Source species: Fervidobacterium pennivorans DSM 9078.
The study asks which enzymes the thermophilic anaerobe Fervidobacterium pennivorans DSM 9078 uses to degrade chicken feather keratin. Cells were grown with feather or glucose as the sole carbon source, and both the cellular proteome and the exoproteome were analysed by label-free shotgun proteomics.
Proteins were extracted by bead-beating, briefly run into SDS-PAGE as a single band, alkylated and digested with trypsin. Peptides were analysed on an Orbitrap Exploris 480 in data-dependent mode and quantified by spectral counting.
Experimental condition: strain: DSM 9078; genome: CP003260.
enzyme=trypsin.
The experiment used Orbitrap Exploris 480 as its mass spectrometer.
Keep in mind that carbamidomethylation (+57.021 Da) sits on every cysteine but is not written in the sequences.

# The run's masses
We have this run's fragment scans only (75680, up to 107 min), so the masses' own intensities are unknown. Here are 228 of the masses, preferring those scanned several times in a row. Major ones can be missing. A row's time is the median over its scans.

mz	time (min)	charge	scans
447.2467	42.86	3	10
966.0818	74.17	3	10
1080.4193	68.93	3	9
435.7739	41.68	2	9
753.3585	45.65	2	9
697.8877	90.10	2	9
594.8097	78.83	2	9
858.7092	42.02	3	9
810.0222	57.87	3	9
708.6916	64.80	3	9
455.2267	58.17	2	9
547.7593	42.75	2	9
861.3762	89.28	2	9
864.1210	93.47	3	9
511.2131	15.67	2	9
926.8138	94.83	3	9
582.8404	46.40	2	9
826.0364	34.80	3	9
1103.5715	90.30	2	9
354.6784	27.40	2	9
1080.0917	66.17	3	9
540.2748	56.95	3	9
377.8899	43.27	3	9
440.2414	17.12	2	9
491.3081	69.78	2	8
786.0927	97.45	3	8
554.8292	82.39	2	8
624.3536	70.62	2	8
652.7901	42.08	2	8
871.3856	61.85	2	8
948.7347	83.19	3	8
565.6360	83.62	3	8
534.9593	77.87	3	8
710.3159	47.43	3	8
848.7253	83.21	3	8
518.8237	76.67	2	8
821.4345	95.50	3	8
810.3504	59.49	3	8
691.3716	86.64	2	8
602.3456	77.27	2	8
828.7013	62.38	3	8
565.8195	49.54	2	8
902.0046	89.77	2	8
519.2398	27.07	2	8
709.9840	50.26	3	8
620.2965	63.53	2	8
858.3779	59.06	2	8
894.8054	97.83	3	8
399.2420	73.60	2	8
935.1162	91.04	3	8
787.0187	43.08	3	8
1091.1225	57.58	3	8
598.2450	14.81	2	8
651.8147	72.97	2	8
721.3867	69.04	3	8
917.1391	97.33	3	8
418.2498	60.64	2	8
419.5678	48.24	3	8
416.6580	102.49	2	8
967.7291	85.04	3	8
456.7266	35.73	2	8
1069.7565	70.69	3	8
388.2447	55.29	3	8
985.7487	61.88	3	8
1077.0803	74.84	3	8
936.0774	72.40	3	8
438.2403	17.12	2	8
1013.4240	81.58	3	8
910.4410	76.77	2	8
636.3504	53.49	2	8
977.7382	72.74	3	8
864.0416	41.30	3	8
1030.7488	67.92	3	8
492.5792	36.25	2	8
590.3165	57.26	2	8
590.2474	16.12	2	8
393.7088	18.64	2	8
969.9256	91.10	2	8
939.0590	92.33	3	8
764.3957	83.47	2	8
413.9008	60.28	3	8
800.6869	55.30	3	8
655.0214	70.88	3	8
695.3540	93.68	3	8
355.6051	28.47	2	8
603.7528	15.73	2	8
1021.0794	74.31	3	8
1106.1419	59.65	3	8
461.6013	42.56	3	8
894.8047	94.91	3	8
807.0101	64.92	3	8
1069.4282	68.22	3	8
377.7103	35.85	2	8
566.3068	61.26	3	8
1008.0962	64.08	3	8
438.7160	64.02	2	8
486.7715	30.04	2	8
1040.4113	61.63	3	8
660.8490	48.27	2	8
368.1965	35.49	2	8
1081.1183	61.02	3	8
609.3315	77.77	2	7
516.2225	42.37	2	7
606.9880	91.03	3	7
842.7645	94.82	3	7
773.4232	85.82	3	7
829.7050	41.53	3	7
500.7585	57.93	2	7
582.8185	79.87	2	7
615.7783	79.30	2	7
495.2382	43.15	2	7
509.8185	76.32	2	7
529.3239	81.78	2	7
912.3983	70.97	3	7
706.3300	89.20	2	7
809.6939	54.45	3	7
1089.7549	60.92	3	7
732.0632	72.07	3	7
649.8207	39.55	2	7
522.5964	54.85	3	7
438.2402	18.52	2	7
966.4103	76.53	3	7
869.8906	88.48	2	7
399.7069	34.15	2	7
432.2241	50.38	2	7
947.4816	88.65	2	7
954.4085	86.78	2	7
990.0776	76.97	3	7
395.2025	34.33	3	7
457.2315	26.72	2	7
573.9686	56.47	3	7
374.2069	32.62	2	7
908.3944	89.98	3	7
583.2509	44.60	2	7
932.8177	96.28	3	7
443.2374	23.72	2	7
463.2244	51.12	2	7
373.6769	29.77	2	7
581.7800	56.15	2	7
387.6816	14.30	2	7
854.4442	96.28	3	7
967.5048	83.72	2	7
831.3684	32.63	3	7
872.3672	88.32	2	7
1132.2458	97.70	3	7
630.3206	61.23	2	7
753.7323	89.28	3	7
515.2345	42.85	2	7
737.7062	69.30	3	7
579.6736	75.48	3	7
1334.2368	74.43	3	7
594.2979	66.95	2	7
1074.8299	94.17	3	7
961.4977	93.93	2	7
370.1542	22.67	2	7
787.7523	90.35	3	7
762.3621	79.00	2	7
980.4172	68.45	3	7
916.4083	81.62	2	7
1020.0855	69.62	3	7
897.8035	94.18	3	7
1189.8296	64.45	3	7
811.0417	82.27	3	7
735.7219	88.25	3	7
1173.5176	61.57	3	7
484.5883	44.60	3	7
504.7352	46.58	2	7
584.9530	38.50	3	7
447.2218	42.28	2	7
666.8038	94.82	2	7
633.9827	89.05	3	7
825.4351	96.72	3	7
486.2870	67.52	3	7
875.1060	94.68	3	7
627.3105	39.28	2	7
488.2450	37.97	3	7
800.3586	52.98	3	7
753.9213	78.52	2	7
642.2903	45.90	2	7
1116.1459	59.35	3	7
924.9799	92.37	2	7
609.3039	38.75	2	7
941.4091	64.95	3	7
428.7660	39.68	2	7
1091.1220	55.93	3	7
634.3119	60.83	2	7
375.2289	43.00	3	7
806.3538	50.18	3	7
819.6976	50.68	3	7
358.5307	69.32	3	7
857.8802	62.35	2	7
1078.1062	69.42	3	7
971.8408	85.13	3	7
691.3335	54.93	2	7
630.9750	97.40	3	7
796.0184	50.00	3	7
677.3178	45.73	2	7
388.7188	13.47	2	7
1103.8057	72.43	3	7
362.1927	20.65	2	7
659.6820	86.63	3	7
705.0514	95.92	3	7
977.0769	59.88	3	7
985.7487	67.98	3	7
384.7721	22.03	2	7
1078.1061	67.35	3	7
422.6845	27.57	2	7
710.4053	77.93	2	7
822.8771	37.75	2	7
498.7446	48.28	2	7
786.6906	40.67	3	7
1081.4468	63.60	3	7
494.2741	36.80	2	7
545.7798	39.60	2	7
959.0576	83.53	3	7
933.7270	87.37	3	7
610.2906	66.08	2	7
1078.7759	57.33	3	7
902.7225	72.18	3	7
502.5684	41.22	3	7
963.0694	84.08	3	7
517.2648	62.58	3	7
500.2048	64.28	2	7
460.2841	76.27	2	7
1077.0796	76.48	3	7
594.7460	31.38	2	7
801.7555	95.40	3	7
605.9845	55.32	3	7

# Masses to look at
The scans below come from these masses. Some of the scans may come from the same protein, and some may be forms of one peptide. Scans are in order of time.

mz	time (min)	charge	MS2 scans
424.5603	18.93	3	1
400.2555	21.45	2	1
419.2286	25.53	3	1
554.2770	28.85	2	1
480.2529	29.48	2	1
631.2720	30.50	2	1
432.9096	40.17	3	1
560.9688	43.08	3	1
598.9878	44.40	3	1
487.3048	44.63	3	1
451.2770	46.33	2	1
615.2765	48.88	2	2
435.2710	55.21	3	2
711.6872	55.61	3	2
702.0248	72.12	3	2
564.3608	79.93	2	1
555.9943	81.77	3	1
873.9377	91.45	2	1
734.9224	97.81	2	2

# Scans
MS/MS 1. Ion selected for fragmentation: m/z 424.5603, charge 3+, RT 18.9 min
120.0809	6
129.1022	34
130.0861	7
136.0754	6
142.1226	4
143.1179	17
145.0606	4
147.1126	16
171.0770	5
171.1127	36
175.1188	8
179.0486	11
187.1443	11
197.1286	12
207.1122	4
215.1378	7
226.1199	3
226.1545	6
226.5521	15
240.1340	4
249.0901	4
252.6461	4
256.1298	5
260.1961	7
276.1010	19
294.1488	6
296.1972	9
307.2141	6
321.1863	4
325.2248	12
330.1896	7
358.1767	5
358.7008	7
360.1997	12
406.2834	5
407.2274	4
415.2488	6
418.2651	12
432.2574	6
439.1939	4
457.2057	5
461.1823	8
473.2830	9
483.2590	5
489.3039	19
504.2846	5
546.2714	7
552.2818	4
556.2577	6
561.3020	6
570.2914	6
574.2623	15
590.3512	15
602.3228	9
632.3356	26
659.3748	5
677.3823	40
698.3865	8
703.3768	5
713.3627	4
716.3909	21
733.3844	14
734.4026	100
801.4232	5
What each peak is: 147.11: y1 +K; 294.15: y2 +M[Oxidation]; 407.23: y3 +I; 504.28: y4 +P; 252.65: y4^2; 801.42: y7 +PEA; 129.10: y1-18; 130.09: y1-17
Candidate: INKDPEAPIM[Oxidation]K, fair

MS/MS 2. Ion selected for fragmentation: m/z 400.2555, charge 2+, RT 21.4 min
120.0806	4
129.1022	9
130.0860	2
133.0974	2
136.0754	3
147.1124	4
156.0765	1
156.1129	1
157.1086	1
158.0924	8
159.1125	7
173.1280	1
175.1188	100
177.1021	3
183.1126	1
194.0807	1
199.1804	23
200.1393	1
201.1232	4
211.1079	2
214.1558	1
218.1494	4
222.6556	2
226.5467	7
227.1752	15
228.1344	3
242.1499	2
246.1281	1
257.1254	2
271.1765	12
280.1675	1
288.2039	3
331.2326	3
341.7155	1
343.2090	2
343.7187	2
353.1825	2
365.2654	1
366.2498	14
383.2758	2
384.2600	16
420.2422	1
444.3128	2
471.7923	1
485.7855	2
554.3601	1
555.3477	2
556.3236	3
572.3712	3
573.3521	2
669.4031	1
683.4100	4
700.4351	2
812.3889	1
What each peak is: 147.11: y1 +K; 218.15: y2 +A; 331.23: y3 +I; 444.31: y4 +I; 572.37: y5 +Q; 700.44: y6 +Q; 228.13: b2 +VQ; 129.10: y1-18; 130.09: y1-17; 201.12: y2-17; 555.35: y5-17; 683.41: y6-17; 211.11: b2-17; 200.14: a2
Candidate: VQQIIAK, good

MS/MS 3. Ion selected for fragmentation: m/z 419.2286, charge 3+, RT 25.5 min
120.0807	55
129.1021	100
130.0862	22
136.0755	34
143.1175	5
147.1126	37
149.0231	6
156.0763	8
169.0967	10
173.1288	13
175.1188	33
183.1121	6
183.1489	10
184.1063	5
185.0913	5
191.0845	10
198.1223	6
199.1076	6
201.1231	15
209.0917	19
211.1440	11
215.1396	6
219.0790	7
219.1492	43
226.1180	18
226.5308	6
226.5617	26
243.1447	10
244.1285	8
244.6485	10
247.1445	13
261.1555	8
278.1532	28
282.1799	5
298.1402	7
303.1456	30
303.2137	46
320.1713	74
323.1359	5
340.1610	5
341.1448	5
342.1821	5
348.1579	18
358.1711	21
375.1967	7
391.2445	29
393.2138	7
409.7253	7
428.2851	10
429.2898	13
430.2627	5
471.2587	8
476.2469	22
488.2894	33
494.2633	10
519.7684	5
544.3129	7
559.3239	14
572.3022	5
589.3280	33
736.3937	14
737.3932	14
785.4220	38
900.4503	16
What each peak is: 147.11: y1 +K; 278.15: y2 +M; 488.29: y4 +PI; 244.65: y4^2; 559.32: y5 +A; 785.42: y7 +PE; 393.21: y7^2; 900.45: y8 +D; 471.26: b4; 129.10: y1-18; 130.09: y1-17; 282.18: API internal; 298.14: PEA internal; 342.18: PIM internal; 358.17: NKD internal
Candidate: INKDPEAPIMK, firm

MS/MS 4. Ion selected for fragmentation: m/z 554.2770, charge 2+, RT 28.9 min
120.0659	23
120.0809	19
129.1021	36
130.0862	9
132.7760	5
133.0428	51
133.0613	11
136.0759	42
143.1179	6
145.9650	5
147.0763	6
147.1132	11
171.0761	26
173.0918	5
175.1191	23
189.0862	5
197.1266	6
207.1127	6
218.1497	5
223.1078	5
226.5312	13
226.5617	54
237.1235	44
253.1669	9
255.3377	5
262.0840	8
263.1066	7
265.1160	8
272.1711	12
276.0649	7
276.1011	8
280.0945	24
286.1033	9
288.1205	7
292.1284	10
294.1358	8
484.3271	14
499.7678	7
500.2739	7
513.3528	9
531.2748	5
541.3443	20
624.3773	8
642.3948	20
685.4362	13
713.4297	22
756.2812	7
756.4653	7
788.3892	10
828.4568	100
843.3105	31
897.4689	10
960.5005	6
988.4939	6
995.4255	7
What each peak is: 120.07: y1 +T; 280.09: y2 +C; 541.34: b5; 642.39: b6 +T; 713.43: b7 +A; 828.46: b8 +D; 988.49: b9 +C; 262.08: y2-18; 253.17: b2-17; 624.38: b6-18; 513.35: a5; 685.44: a7; 288.12: TAD internal; 133.04: immonium C(cam)
Candidate: LRTGLTADCT, firm

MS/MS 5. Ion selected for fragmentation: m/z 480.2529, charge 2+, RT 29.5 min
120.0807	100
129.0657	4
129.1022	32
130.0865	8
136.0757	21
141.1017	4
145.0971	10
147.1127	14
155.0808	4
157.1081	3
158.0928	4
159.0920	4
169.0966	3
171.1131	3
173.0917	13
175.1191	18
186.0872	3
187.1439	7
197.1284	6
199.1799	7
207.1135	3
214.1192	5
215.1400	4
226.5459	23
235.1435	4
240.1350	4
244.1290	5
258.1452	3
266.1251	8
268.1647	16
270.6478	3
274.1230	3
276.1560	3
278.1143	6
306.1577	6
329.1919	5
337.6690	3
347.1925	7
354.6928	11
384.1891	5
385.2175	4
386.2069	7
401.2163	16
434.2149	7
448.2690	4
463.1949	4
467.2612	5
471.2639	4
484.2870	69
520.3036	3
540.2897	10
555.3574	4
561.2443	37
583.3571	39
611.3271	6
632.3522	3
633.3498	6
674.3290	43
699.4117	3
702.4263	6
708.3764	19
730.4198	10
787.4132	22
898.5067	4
What each peak is: 175.12: y1 +R; 401.22: y3 +PE; 561.24: y4 +C; 674.33: y5 +I; 337.67: y5^2; 787.41: y6 +I; 173.09: b2 +AT; 157.11: y1-18; 158.09: y1-17; 384.19: y3-17; 155.08: b2-18; 268.16: b3-18; 145.10: a2
Candidate: ATIICPER, firm

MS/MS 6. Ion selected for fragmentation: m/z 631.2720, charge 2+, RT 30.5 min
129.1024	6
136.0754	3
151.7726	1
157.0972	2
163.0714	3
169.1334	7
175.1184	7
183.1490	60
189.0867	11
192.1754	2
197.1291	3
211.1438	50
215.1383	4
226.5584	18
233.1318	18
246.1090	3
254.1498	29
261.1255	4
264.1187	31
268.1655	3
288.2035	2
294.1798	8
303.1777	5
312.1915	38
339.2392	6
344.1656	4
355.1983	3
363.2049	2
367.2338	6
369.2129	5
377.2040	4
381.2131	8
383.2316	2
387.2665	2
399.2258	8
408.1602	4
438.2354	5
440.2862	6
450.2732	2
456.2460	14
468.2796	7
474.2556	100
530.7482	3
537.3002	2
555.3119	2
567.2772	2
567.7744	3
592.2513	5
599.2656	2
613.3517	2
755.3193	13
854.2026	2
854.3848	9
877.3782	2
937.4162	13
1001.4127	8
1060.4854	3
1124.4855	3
What each peak is: 175.12: y1 +R; 303.18: y2 +Q; 592.25: y4 +CE; 755.32: y5 +Y; 854.38: y6 +V; 1001.41: y7 +M[Oxidation]; 261.13: b2 +M[Oxidation]I; 408.16: b3 +M[Oxidation]; 937.42: y7-64; 197.13: b2-64; 344.17: b3-64; 233.13: a2; 136.08: immonium Y
Candidate: M[Oxidation]IM[Oxidation]VYCEQR, good

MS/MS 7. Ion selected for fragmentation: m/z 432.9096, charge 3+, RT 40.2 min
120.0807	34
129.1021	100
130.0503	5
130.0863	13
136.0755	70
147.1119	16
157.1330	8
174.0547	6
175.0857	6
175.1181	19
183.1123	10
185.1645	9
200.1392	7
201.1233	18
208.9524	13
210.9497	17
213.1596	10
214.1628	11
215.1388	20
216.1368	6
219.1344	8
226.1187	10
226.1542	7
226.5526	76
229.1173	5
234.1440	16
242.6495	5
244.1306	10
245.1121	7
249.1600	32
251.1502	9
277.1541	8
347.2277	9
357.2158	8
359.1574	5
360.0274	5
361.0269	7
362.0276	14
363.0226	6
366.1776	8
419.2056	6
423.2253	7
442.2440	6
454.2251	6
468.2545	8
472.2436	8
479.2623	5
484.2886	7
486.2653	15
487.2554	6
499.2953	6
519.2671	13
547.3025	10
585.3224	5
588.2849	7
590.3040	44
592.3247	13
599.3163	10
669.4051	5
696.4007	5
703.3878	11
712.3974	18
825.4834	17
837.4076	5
What each peak is: 147.11: y1 +K; 234.14: y2 +S; 347.23: y3 +L; 484.29: y4 +H; 242.65: y4^2; 599.32: y5 +D; 712.40: y6 +I; 825.48: y7 +L; 592.32: y10^2 +DDK; 229.12: b2 +ID; 472.24: b4 +DK; 585.32: b5 +L; 129.10: y1-18; 130.09: y1-17; 216.14: y2-18; 454.23: b4-18; 201.12: a2
Candidate: IDDKLIDHLSK, firm

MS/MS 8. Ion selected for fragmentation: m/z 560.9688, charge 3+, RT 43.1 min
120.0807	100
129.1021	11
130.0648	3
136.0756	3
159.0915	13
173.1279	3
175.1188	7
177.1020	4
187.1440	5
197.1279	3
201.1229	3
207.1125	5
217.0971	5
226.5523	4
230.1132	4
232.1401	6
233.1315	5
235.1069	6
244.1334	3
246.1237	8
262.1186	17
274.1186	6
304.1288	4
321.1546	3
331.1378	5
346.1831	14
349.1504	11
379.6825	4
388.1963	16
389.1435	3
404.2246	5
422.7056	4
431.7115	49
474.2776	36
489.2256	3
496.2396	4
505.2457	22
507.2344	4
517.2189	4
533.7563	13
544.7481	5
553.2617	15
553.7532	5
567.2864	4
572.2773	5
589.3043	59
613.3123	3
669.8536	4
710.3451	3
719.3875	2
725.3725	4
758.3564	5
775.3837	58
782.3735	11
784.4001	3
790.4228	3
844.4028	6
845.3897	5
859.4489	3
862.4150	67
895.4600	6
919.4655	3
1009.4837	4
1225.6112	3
What each peak is: 175.12: y1 +R; 404.22: y4 +GAT; 567.29: y5 +Y; 782.37: y7 +SQ; 895.46: y8 +I; 1225.61: y11 +SDK; 613.31: y11^2; 669.85: y12^2 +L; 784.40: y14^2 +TQ; 725.37: y13-17^2; 197.13: b2-18; 187.14: a2; 136.08: immonium Y
Candidate: ITQLSDKISQYGATR, good

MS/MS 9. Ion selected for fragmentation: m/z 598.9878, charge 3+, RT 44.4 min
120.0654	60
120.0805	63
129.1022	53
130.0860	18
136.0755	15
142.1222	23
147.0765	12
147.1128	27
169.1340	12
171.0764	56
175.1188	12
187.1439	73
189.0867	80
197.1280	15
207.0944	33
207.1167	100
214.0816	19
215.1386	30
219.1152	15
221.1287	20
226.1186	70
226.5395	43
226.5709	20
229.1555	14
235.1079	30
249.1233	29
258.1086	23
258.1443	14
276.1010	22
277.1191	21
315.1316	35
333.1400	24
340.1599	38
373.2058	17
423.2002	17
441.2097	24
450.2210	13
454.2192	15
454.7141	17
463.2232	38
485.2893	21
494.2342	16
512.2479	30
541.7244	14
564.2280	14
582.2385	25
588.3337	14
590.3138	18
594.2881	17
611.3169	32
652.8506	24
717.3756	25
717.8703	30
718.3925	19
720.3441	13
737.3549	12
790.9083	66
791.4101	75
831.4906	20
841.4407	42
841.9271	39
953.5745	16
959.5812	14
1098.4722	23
What each peak is: 147.11: y1 +K; 590.31: y5; 831.49: y7 +LK; 959.58: y8 +K; 588.33: y10^2 +SE; 652.85: y11^2 +E; 717.38: y12^2 +E; 790.91: y13^2 +F; 841.44: y14^2 +T; 215.14: b2 +LT; 129.10: y1-18; 130.09: y1-17; 258.14: y2-17; 197.13: b2-18; 187.14: a2; 120.08: immonium F; 791.41: y13^2 M+1
Candidate: LTFEESEKLKSDLQK, firm

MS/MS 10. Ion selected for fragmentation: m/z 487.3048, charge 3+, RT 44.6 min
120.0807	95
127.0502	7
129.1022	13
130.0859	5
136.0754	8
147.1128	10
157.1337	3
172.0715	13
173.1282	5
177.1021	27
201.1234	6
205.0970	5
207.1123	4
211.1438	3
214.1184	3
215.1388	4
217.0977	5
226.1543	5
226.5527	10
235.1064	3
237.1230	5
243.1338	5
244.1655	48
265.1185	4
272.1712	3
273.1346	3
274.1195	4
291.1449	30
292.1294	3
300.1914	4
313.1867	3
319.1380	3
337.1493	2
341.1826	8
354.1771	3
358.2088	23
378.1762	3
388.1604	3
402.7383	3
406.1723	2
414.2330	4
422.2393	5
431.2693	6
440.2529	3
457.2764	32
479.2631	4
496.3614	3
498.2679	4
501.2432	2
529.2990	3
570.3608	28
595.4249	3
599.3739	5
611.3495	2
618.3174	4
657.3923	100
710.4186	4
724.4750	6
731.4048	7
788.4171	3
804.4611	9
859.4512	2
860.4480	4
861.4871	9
What each peak is: 147.11: y1 +K; 599.37: y5; 300.19: y5^2; 496.36: b4; 595.42: b5 +V; 724.48: b6 +E; 431.27: b7^2 +H; 657.39: b11^2; 129.10: y1-18; 130.09: y1-17; 479.26: IVEH internal
Candidate: RIIIVEHPLLEK, speculative

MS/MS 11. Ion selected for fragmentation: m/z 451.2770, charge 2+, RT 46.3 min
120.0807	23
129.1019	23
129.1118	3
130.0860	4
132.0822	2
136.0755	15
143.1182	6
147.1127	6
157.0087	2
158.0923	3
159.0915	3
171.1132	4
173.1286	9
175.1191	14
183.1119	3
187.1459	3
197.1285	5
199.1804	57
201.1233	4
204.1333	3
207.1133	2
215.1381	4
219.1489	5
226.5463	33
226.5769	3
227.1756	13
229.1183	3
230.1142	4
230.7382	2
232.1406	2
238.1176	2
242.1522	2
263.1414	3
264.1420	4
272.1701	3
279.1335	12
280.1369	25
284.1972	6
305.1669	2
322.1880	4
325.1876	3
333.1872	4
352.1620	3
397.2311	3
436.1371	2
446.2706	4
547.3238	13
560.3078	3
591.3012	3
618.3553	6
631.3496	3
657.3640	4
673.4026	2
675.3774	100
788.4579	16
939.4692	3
What each peak is: 175.12: y1 +R; 232.14: y2 +G; 333.19: y3 +T; 446.27: y4 +L; 547.32: y5 +T; 618.36: y6 +A; 675.38: y7 +G; 788.46: y8 +L; 227.18: b2 +LL; 284.20: b3 +G; 158.09: y1-17; 657.36: y7-18; 199.18: a2; 143.12: LG-28 internal; 171.11: LG internal; 187.15: TL-28 internal; 197.13: TL-18 internal; 215.14: TL internal; 230.11: GAT internal; 242.15: LGA internal; 129.11: immonium R
Candidate: LLGATLTGR, firm

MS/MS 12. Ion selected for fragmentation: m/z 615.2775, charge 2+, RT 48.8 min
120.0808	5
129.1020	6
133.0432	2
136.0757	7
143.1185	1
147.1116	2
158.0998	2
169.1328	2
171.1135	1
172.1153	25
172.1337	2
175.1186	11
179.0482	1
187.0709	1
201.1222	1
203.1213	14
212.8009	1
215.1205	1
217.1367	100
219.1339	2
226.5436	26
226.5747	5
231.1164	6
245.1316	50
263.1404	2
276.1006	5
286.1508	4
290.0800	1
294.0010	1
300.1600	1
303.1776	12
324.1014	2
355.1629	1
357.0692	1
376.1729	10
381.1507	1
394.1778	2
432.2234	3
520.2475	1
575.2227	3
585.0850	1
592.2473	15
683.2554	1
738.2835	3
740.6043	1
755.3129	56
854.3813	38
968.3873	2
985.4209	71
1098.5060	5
Against scan 6, the neutral mass is about 31.99 Da lighter. Shared peaks include that scan's y1, y2, y4, y5 and y6. Shifted by that mass: scan 6's b3 to 376.17.
What each peak is: 175.12: y1 +R; 303.18: y2 +Q; 432.22: y3 +E; 592.25: y4 +C; 755.31: y5 +Y; 854.38: y6 +V; 985.42: y7 +M; 1098.51: y8 +I; 245.13: b2 +MI; 376.17: b3 +M; 286.15: y2-17; 575.22: y4-17; 738.28: y5-17; 968.39: y7-17; 217.14: a2; 203.12: MV-28 internal; 231.12: MV internal; 263.14: VY internal; 290.08: CE internal; 324.10: YC internal; 394.18: MVY internal; 133.04: immonium C(cam); 136.08: immonium Y
Candidate: MIMVYCEQR, firm

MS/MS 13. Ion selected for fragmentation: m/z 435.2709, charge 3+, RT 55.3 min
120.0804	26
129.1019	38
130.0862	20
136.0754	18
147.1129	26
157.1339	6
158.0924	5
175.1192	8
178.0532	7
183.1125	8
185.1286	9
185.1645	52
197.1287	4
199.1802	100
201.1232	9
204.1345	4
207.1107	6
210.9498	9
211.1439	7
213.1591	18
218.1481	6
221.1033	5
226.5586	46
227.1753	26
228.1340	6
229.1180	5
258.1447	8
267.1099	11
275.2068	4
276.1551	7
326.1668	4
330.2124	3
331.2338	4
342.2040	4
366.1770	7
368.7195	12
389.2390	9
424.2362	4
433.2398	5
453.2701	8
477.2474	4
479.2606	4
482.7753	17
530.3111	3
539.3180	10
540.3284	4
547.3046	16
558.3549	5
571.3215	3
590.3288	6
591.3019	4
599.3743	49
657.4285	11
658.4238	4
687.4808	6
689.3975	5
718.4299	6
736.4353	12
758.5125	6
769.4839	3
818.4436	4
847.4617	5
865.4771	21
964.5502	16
What each peak is: 147.11: y1 +K; 276.16: y2 +E; 389.24: y3 +L; 599.37: y5 +PL; 736.44: y6 +H; 368.72: y6^2; 865.48: y7 +E; 433.24: y7^2; 964.55: y8 +V; 482.78: y8^2; 539.32: y9^2 +I; 227.18: b2 +II; 129.10: y1-18; 130.09: y1-17; 258.14: y2-18; 718.43: y6-18; 847.46: y7-18; 424.24: y7-18^2; 530.31: y9-18^2; 199.18: a2; 185.16: IV-28 internal; 201.12: VE-28 internal; 211.14: PL internal; 213.16: IV internal; 229.12: VE internal; 267.11: EH internal; 342.20: IVE internal; 366.18: VEH internal; 453.27: PLLE internal; 477.25: EHPL internal; 479.26: IVEH internal
Candidate: IIIVEHPLLEK, firm

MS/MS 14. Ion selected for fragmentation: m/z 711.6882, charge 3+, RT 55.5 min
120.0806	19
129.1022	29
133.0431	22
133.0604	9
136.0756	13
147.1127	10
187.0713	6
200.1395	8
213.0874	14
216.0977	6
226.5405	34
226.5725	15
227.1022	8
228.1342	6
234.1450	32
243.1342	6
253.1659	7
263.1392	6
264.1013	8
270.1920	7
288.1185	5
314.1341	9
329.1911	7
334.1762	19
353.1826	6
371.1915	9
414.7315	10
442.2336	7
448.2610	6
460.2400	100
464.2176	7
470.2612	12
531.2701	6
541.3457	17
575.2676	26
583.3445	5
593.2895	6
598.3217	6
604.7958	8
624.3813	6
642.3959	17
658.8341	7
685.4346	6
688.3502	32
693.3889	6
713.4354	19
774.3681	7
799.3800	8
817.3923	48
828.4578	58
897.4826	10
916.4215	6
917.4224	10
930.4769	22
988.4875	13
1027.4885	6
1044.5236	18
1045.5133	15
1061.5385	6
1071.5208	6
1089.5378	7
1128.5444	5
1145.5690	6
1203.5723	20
Against scan 4, this peptide measures about 1025.50 Da heavier. Shared peaks include that scan's b5, b6, b7, b8 and b9. Shifted by that mass: scan 4's y1 to 1145.57 (y10 here).
What each peak is: 147.11: y1 +K; 234.15: y2 +S; 460.24: y4 +PE; 575.27: y5 +D; 688.35: y6 +I; 817.39: y7 +E; 930.48: y8 +L; 1044.52: y9 +N; 1145.57: y10 +T; 270.19: b2 +LR; 541.35: b5 +TGL; 642.40: b6 +T; 713.44: b7 +A; 828.46: b8 +D; 414.73: b8^2; 988.49: b9 +C; 1089.54: b10 +T; 1203.57: b11 +N; 658.83: b12^2 +L; 129.10: y1-18; 442.23: y4-18; 799.38: y7-18; 1027.49: y9-17; 1128.54: y10-17; 253.17: b2-17; 624.38: b6-18; 1071.52: b10-18; 593.29: b11-18^2; 685.43: a7; 1061.54: a10; 187.07: AD internal; 200.14: NL-28 internal; 213.09: DP internal; 216.10: TN internal; 227.10: PE internal; 228.13: NL internal; 243.13: LE internal; 288.12: TAD internal; 314.13: PES internal; 470.26: NLEI internal; 133.04: immonium C(cam)
Candidate: LRTGLTADCTNLEIDPESK, firm

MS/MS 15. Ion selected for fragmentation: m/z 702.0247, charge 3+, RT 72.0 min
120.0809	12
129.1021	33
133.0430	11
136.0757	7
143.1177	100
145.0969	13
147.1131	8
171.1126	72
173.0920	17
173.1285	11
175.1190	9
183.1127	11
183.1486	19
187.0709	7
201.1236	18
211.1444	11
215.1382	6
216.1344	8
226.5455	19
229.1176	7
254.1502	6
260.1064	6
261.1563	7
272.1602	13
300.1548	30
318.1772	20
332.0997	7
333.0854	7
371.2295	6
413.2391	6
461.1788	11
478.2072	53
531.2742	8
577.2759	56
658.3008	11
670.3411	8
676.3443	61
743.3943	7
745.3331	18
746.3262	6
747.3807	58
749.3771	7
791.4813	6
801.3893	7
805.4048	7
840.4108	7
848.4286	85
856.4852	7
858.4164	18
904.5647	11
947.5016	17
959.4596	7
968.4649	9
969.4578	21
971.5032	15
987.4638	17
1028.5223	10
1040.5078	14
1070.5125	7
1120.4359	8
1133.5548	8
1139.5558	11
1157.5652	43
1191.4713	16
What each peak is: 147.11: y1 +K; 261.16: y2 +N; 318.18: y3 +G; 478.21: y4 +C; 577.28: y5 +V; 676.34: y6 +V; 747.38: y7 +A; 848.43: y8 +T; 947.50: y9 +V; 1133.55: y11 +GE; 171.11: b2 +AV; 300.15: b3 +E; 413.24: b4 +L; 743.39: b7 +SKD; 971.50: b9 +LD; 1028.52: b10 +G; 1157.57: b11 +E; 129.10: y1-18; 461.18: y4-17; 1139.56: b11-18; 670.34: b13-18^2; 143.12: a2; 272.16: a3; 145.10: TA-28 internal; 173.09: TA internal; 173.13: LS-28 internal; 183.11: LS-18 internal; 187.07: GE internal; 201.12: LS internal; 216.13: SK internal; 229.12: VE internal; 260.11: VC internal; 332.10: CGN internal; 371.23: VTAV internal; 133.04: immonium C(cam)
Candidate: AVELSKDLDGEVTAVVCGNK, firm

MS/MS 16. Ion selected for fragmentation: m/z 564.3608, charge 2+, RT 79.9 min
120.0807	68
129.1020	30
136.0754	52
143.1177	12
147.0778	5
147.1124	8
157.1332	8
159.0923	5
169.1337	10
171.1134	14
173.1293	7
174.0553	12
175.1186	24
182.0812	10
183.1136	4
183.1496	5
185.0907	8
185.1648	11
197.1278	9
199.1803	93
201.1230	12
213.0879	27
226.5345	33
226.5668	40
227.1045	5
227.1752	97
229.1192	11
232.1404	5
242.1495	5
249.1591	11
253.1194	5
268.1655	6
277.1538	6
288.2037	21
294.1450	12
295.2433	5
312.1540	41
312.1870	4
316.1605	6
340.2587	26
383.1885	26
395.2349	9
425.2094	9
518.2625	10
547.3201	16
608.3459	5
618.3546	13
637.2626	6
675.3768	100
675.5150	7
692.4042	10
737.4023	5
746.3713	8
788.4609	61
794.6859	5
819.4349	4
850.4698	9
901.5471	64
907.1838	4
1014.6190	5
Against scan 11, this peptide measures about 226.17 Da heavier. The peaks in common include that scan's b2, y1, y2, y5, y6, y7 and y8.
What each peak is: 175.12: y1 +R; 232.14: y2 +G; 547.32: y5 +TLT; 618.35: y6 +A; 675.38: y7 +G; 788.46: y8 +L; 901.55: y9 +L; 1014.62: y10 +L; 227.18: b2 +IL; 340.26: b3 +L; 316.16: y3-17; 199.18: a2; 143.12: LG-28 internal; 171.11: LG internal; 242.15: LGA internal
Candidate: ILLLGATLTGR, firm

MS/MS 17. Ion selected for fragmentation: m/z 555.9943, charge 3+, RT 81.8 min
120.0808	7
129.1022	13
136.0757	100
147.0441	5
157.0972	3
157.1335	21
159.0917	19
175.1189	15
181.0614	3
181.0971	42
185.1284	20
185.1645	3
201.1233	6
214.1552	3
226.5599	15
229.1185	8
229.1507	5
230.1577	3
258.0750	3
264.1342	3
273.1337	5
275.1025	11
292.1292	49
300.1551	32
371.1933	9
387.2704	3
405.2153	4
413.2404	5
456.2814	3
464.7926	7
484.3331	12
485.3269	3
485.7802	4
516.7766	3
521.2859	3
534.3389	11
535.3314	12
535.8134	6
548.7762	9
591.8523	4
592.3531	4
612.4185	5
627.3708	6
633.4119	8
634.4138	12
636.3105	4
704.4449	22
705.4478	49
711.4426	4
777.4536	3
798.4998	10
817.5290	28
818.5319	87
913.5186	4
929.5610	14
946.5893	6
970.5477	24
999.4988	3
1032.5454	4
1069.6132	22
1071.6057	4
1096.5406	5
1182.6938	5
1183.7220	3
What each peak is: 175.12: y1 +R; 387.27: y3 +IV; 612.42: y5 +KP; 798.50: y6 +W; 913.52: y7 +D; 970.55: y8 +G; 485.78: y8^2; 1069.61: y9 +V; 1182.69: y10 +I; 591.85: y10^2; 627.37: y11^2 +A; 456.28: y12^3 +L; 185.13: b2 +IA; 300.16: b3 +D; 413.24: b4 +L; 157.13: a2; 371.19: ADLA internal; 159.09: immonium W; 592.35: y10^2 M+1
Candidate: IADLAIVGDWKPIVR, firm
Probable second peptide in the scan: YQIAVFLVR, 2+, precursor 554.83. Ions: 292.13: b2; 405.22: b3; 534.34: y4; 633.41: y5; 704.44: y6; 817.53: y7

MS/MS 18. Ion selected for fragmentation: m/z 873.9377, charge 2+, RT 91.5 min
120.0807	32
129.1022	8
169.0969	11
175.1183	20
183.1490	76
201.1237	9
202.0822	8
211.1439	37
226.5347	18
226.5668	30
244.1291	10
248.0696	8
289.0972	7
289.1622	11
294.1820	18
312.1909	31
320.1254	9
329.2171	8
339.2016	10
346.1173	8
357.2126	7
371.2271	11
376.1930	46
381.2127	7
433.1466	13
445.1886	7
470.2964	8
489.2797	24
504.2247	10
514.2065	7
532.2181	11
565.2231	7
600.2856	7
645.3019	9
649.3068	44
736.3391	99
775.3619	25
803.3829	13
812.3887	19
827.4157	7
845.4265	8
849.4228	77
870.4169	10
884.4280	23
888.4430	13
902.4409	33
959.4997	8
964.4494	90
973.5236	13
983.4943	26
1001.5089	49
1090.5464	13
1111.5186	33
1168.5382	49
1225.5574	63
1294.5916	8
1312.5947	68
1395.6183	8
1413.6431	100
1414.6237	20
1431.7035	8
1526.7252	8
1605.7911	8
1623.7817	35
What each peak is: 175.12: y1 +R; 959.50: y8; 1090.55: y9 +M; 1431.70: y13; 169.10: b2 +PA; 120.08: immonium F
Candidate: PAFGGNLMATIICPER, tentative

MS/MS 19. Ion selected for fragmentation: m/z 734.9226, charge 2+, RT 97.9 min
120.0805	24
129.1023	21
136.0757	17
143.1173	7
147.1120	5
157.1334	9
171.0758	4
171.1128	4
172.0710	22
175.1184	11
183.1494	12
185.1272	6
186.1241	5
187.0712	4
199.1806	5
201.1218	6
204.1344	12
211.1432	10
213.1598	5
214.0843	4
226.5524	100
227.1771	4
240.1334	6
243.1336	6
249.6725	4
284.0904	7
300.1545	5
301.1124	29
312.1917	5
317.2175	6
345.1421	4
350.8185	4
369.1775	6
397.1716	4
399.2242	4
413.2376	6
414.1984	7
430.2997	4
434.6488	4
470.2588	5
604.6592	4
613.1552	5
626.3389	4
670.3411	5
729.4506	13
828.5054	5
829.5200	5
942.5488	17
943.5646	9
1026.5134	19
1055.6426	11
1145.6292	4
What each peak is: 147.11: y1 +K; 204.13: y2 +G; 317.22: y3 +I; 430.30: y4 +L; 729.45: y7 +GLE; 828.51: y8 +V; 942.55: y9 +N; 1055.64: y10 +L; 172.07: b2 +NG; 301.11: b3 +E; 414.20: b4 +L; 129.10: y1-18; 186.12: y2-18; 284.09: b3-17; 397.17: b4-17; 300.15: GEL internal; 399.22: VGLE internal; 413.24: GELL internal; 470.26: ELLN internal
Candidate: NGELLNVGLELIGK, firm

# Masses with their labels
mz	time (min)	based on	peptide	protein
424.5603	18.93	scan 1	INKDPEAPIM[Oxidation]K (uncertain)	Electron transfer flavoprotein, alpha subunit (H9UCL8), if the peptide is right
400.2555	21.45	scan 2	VQQIIAK	Electron transfer flavoprotein, alpha subunit (H9UCL8)
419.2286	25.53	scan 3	INKDPEAPIMK	Electron transfer flavoprotein, alpha subunit (H9UCL8)
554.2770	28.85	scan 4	LRTGLTADCT	Electron transfer flavoprotein, alpha subunit (H9UCL8)
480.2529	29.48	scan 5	ATIICPER	Electron transfer flavoprotein, alpha subunit (H9UCL8)
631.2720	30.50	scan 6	M[Oxidation]IM[Oxidation]VYCEQR	Electron transfer flavoprotein, alpha subunit (H9UCL8)
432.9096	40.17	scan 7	IDDKLIDHLSK	gatC
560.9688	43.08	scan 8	ITQLSDKISQYGATR	Electron transfer flavoprotein, alpha subunit (H9UCL8)
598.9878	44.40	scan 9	LTFEESEKLKSDLQK	gatC
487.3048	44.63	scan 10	RIIIVEHPLLEK (only a guess)	Electron transfer flavoprotein, alpha subunit (H9UCL8), if the peptide is right
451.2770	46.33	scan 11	LLGATLTGR	Electron transfer flavoprotein, alpha subunit (H9UCL8)
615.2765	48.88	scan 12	MIMVYCEQR	Electron transfer flavoprotein, alpha subunit (H9UCL8)
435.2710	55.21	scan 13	IIIVEHPLLEK	Electron transfer flavoprotein, alpha subunit (H9UCL8)
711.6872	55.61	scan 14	LRTGLTADCTNLEIDPESK	Electron transfer flavoprotein, alpha subunit (H9UCL8)
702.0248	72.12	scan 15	AVELSKDLDGEVTAVVCGNK	Electron transfer flavoprotein, alpha subunit (H9UCL8)
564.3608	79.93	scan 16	ILLLGATLTGR	Electron transfer flavoprotein, alpha subunit (H9UCL8)
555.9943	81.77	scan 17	IADLAIVGDWKPIVR	Electron transfer flavoprotein, alpha subunit (H9UCL8)
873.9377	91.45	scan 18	PAFGGNLMATIICPER (uncertain)	Electron transfer flavoprotein, alpha subunit (H9UCL8), if the peptide is right
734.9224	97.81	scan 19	NGELLNVGLELIGK	Electron transfer flavoprotein, alpha subunit (H9UCL8)

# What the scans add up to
- Scans 2, 3, 4, 5, 6, 8, 11, 12, 13, 14, 15, 16, 17 and 19: 13 peptides of Electron transfer flavoprotein, alpha subunit (Ferpe_1162, H9UCL8). These scans cover residues 1-69, 90-100, 110-128, 143-150, 191-197 and 291-316 of its 334 residues. Scans 1, 10 and 18 may belong here too.
- Scans 7 and 9: 2 peptides of Aspartyl/glutamyl-tRNA(Asn/Gln) amidotransferase subunit C (gatC, H9U9M9). These scans cover residues 4-14 and 18-32 of its 94 residues.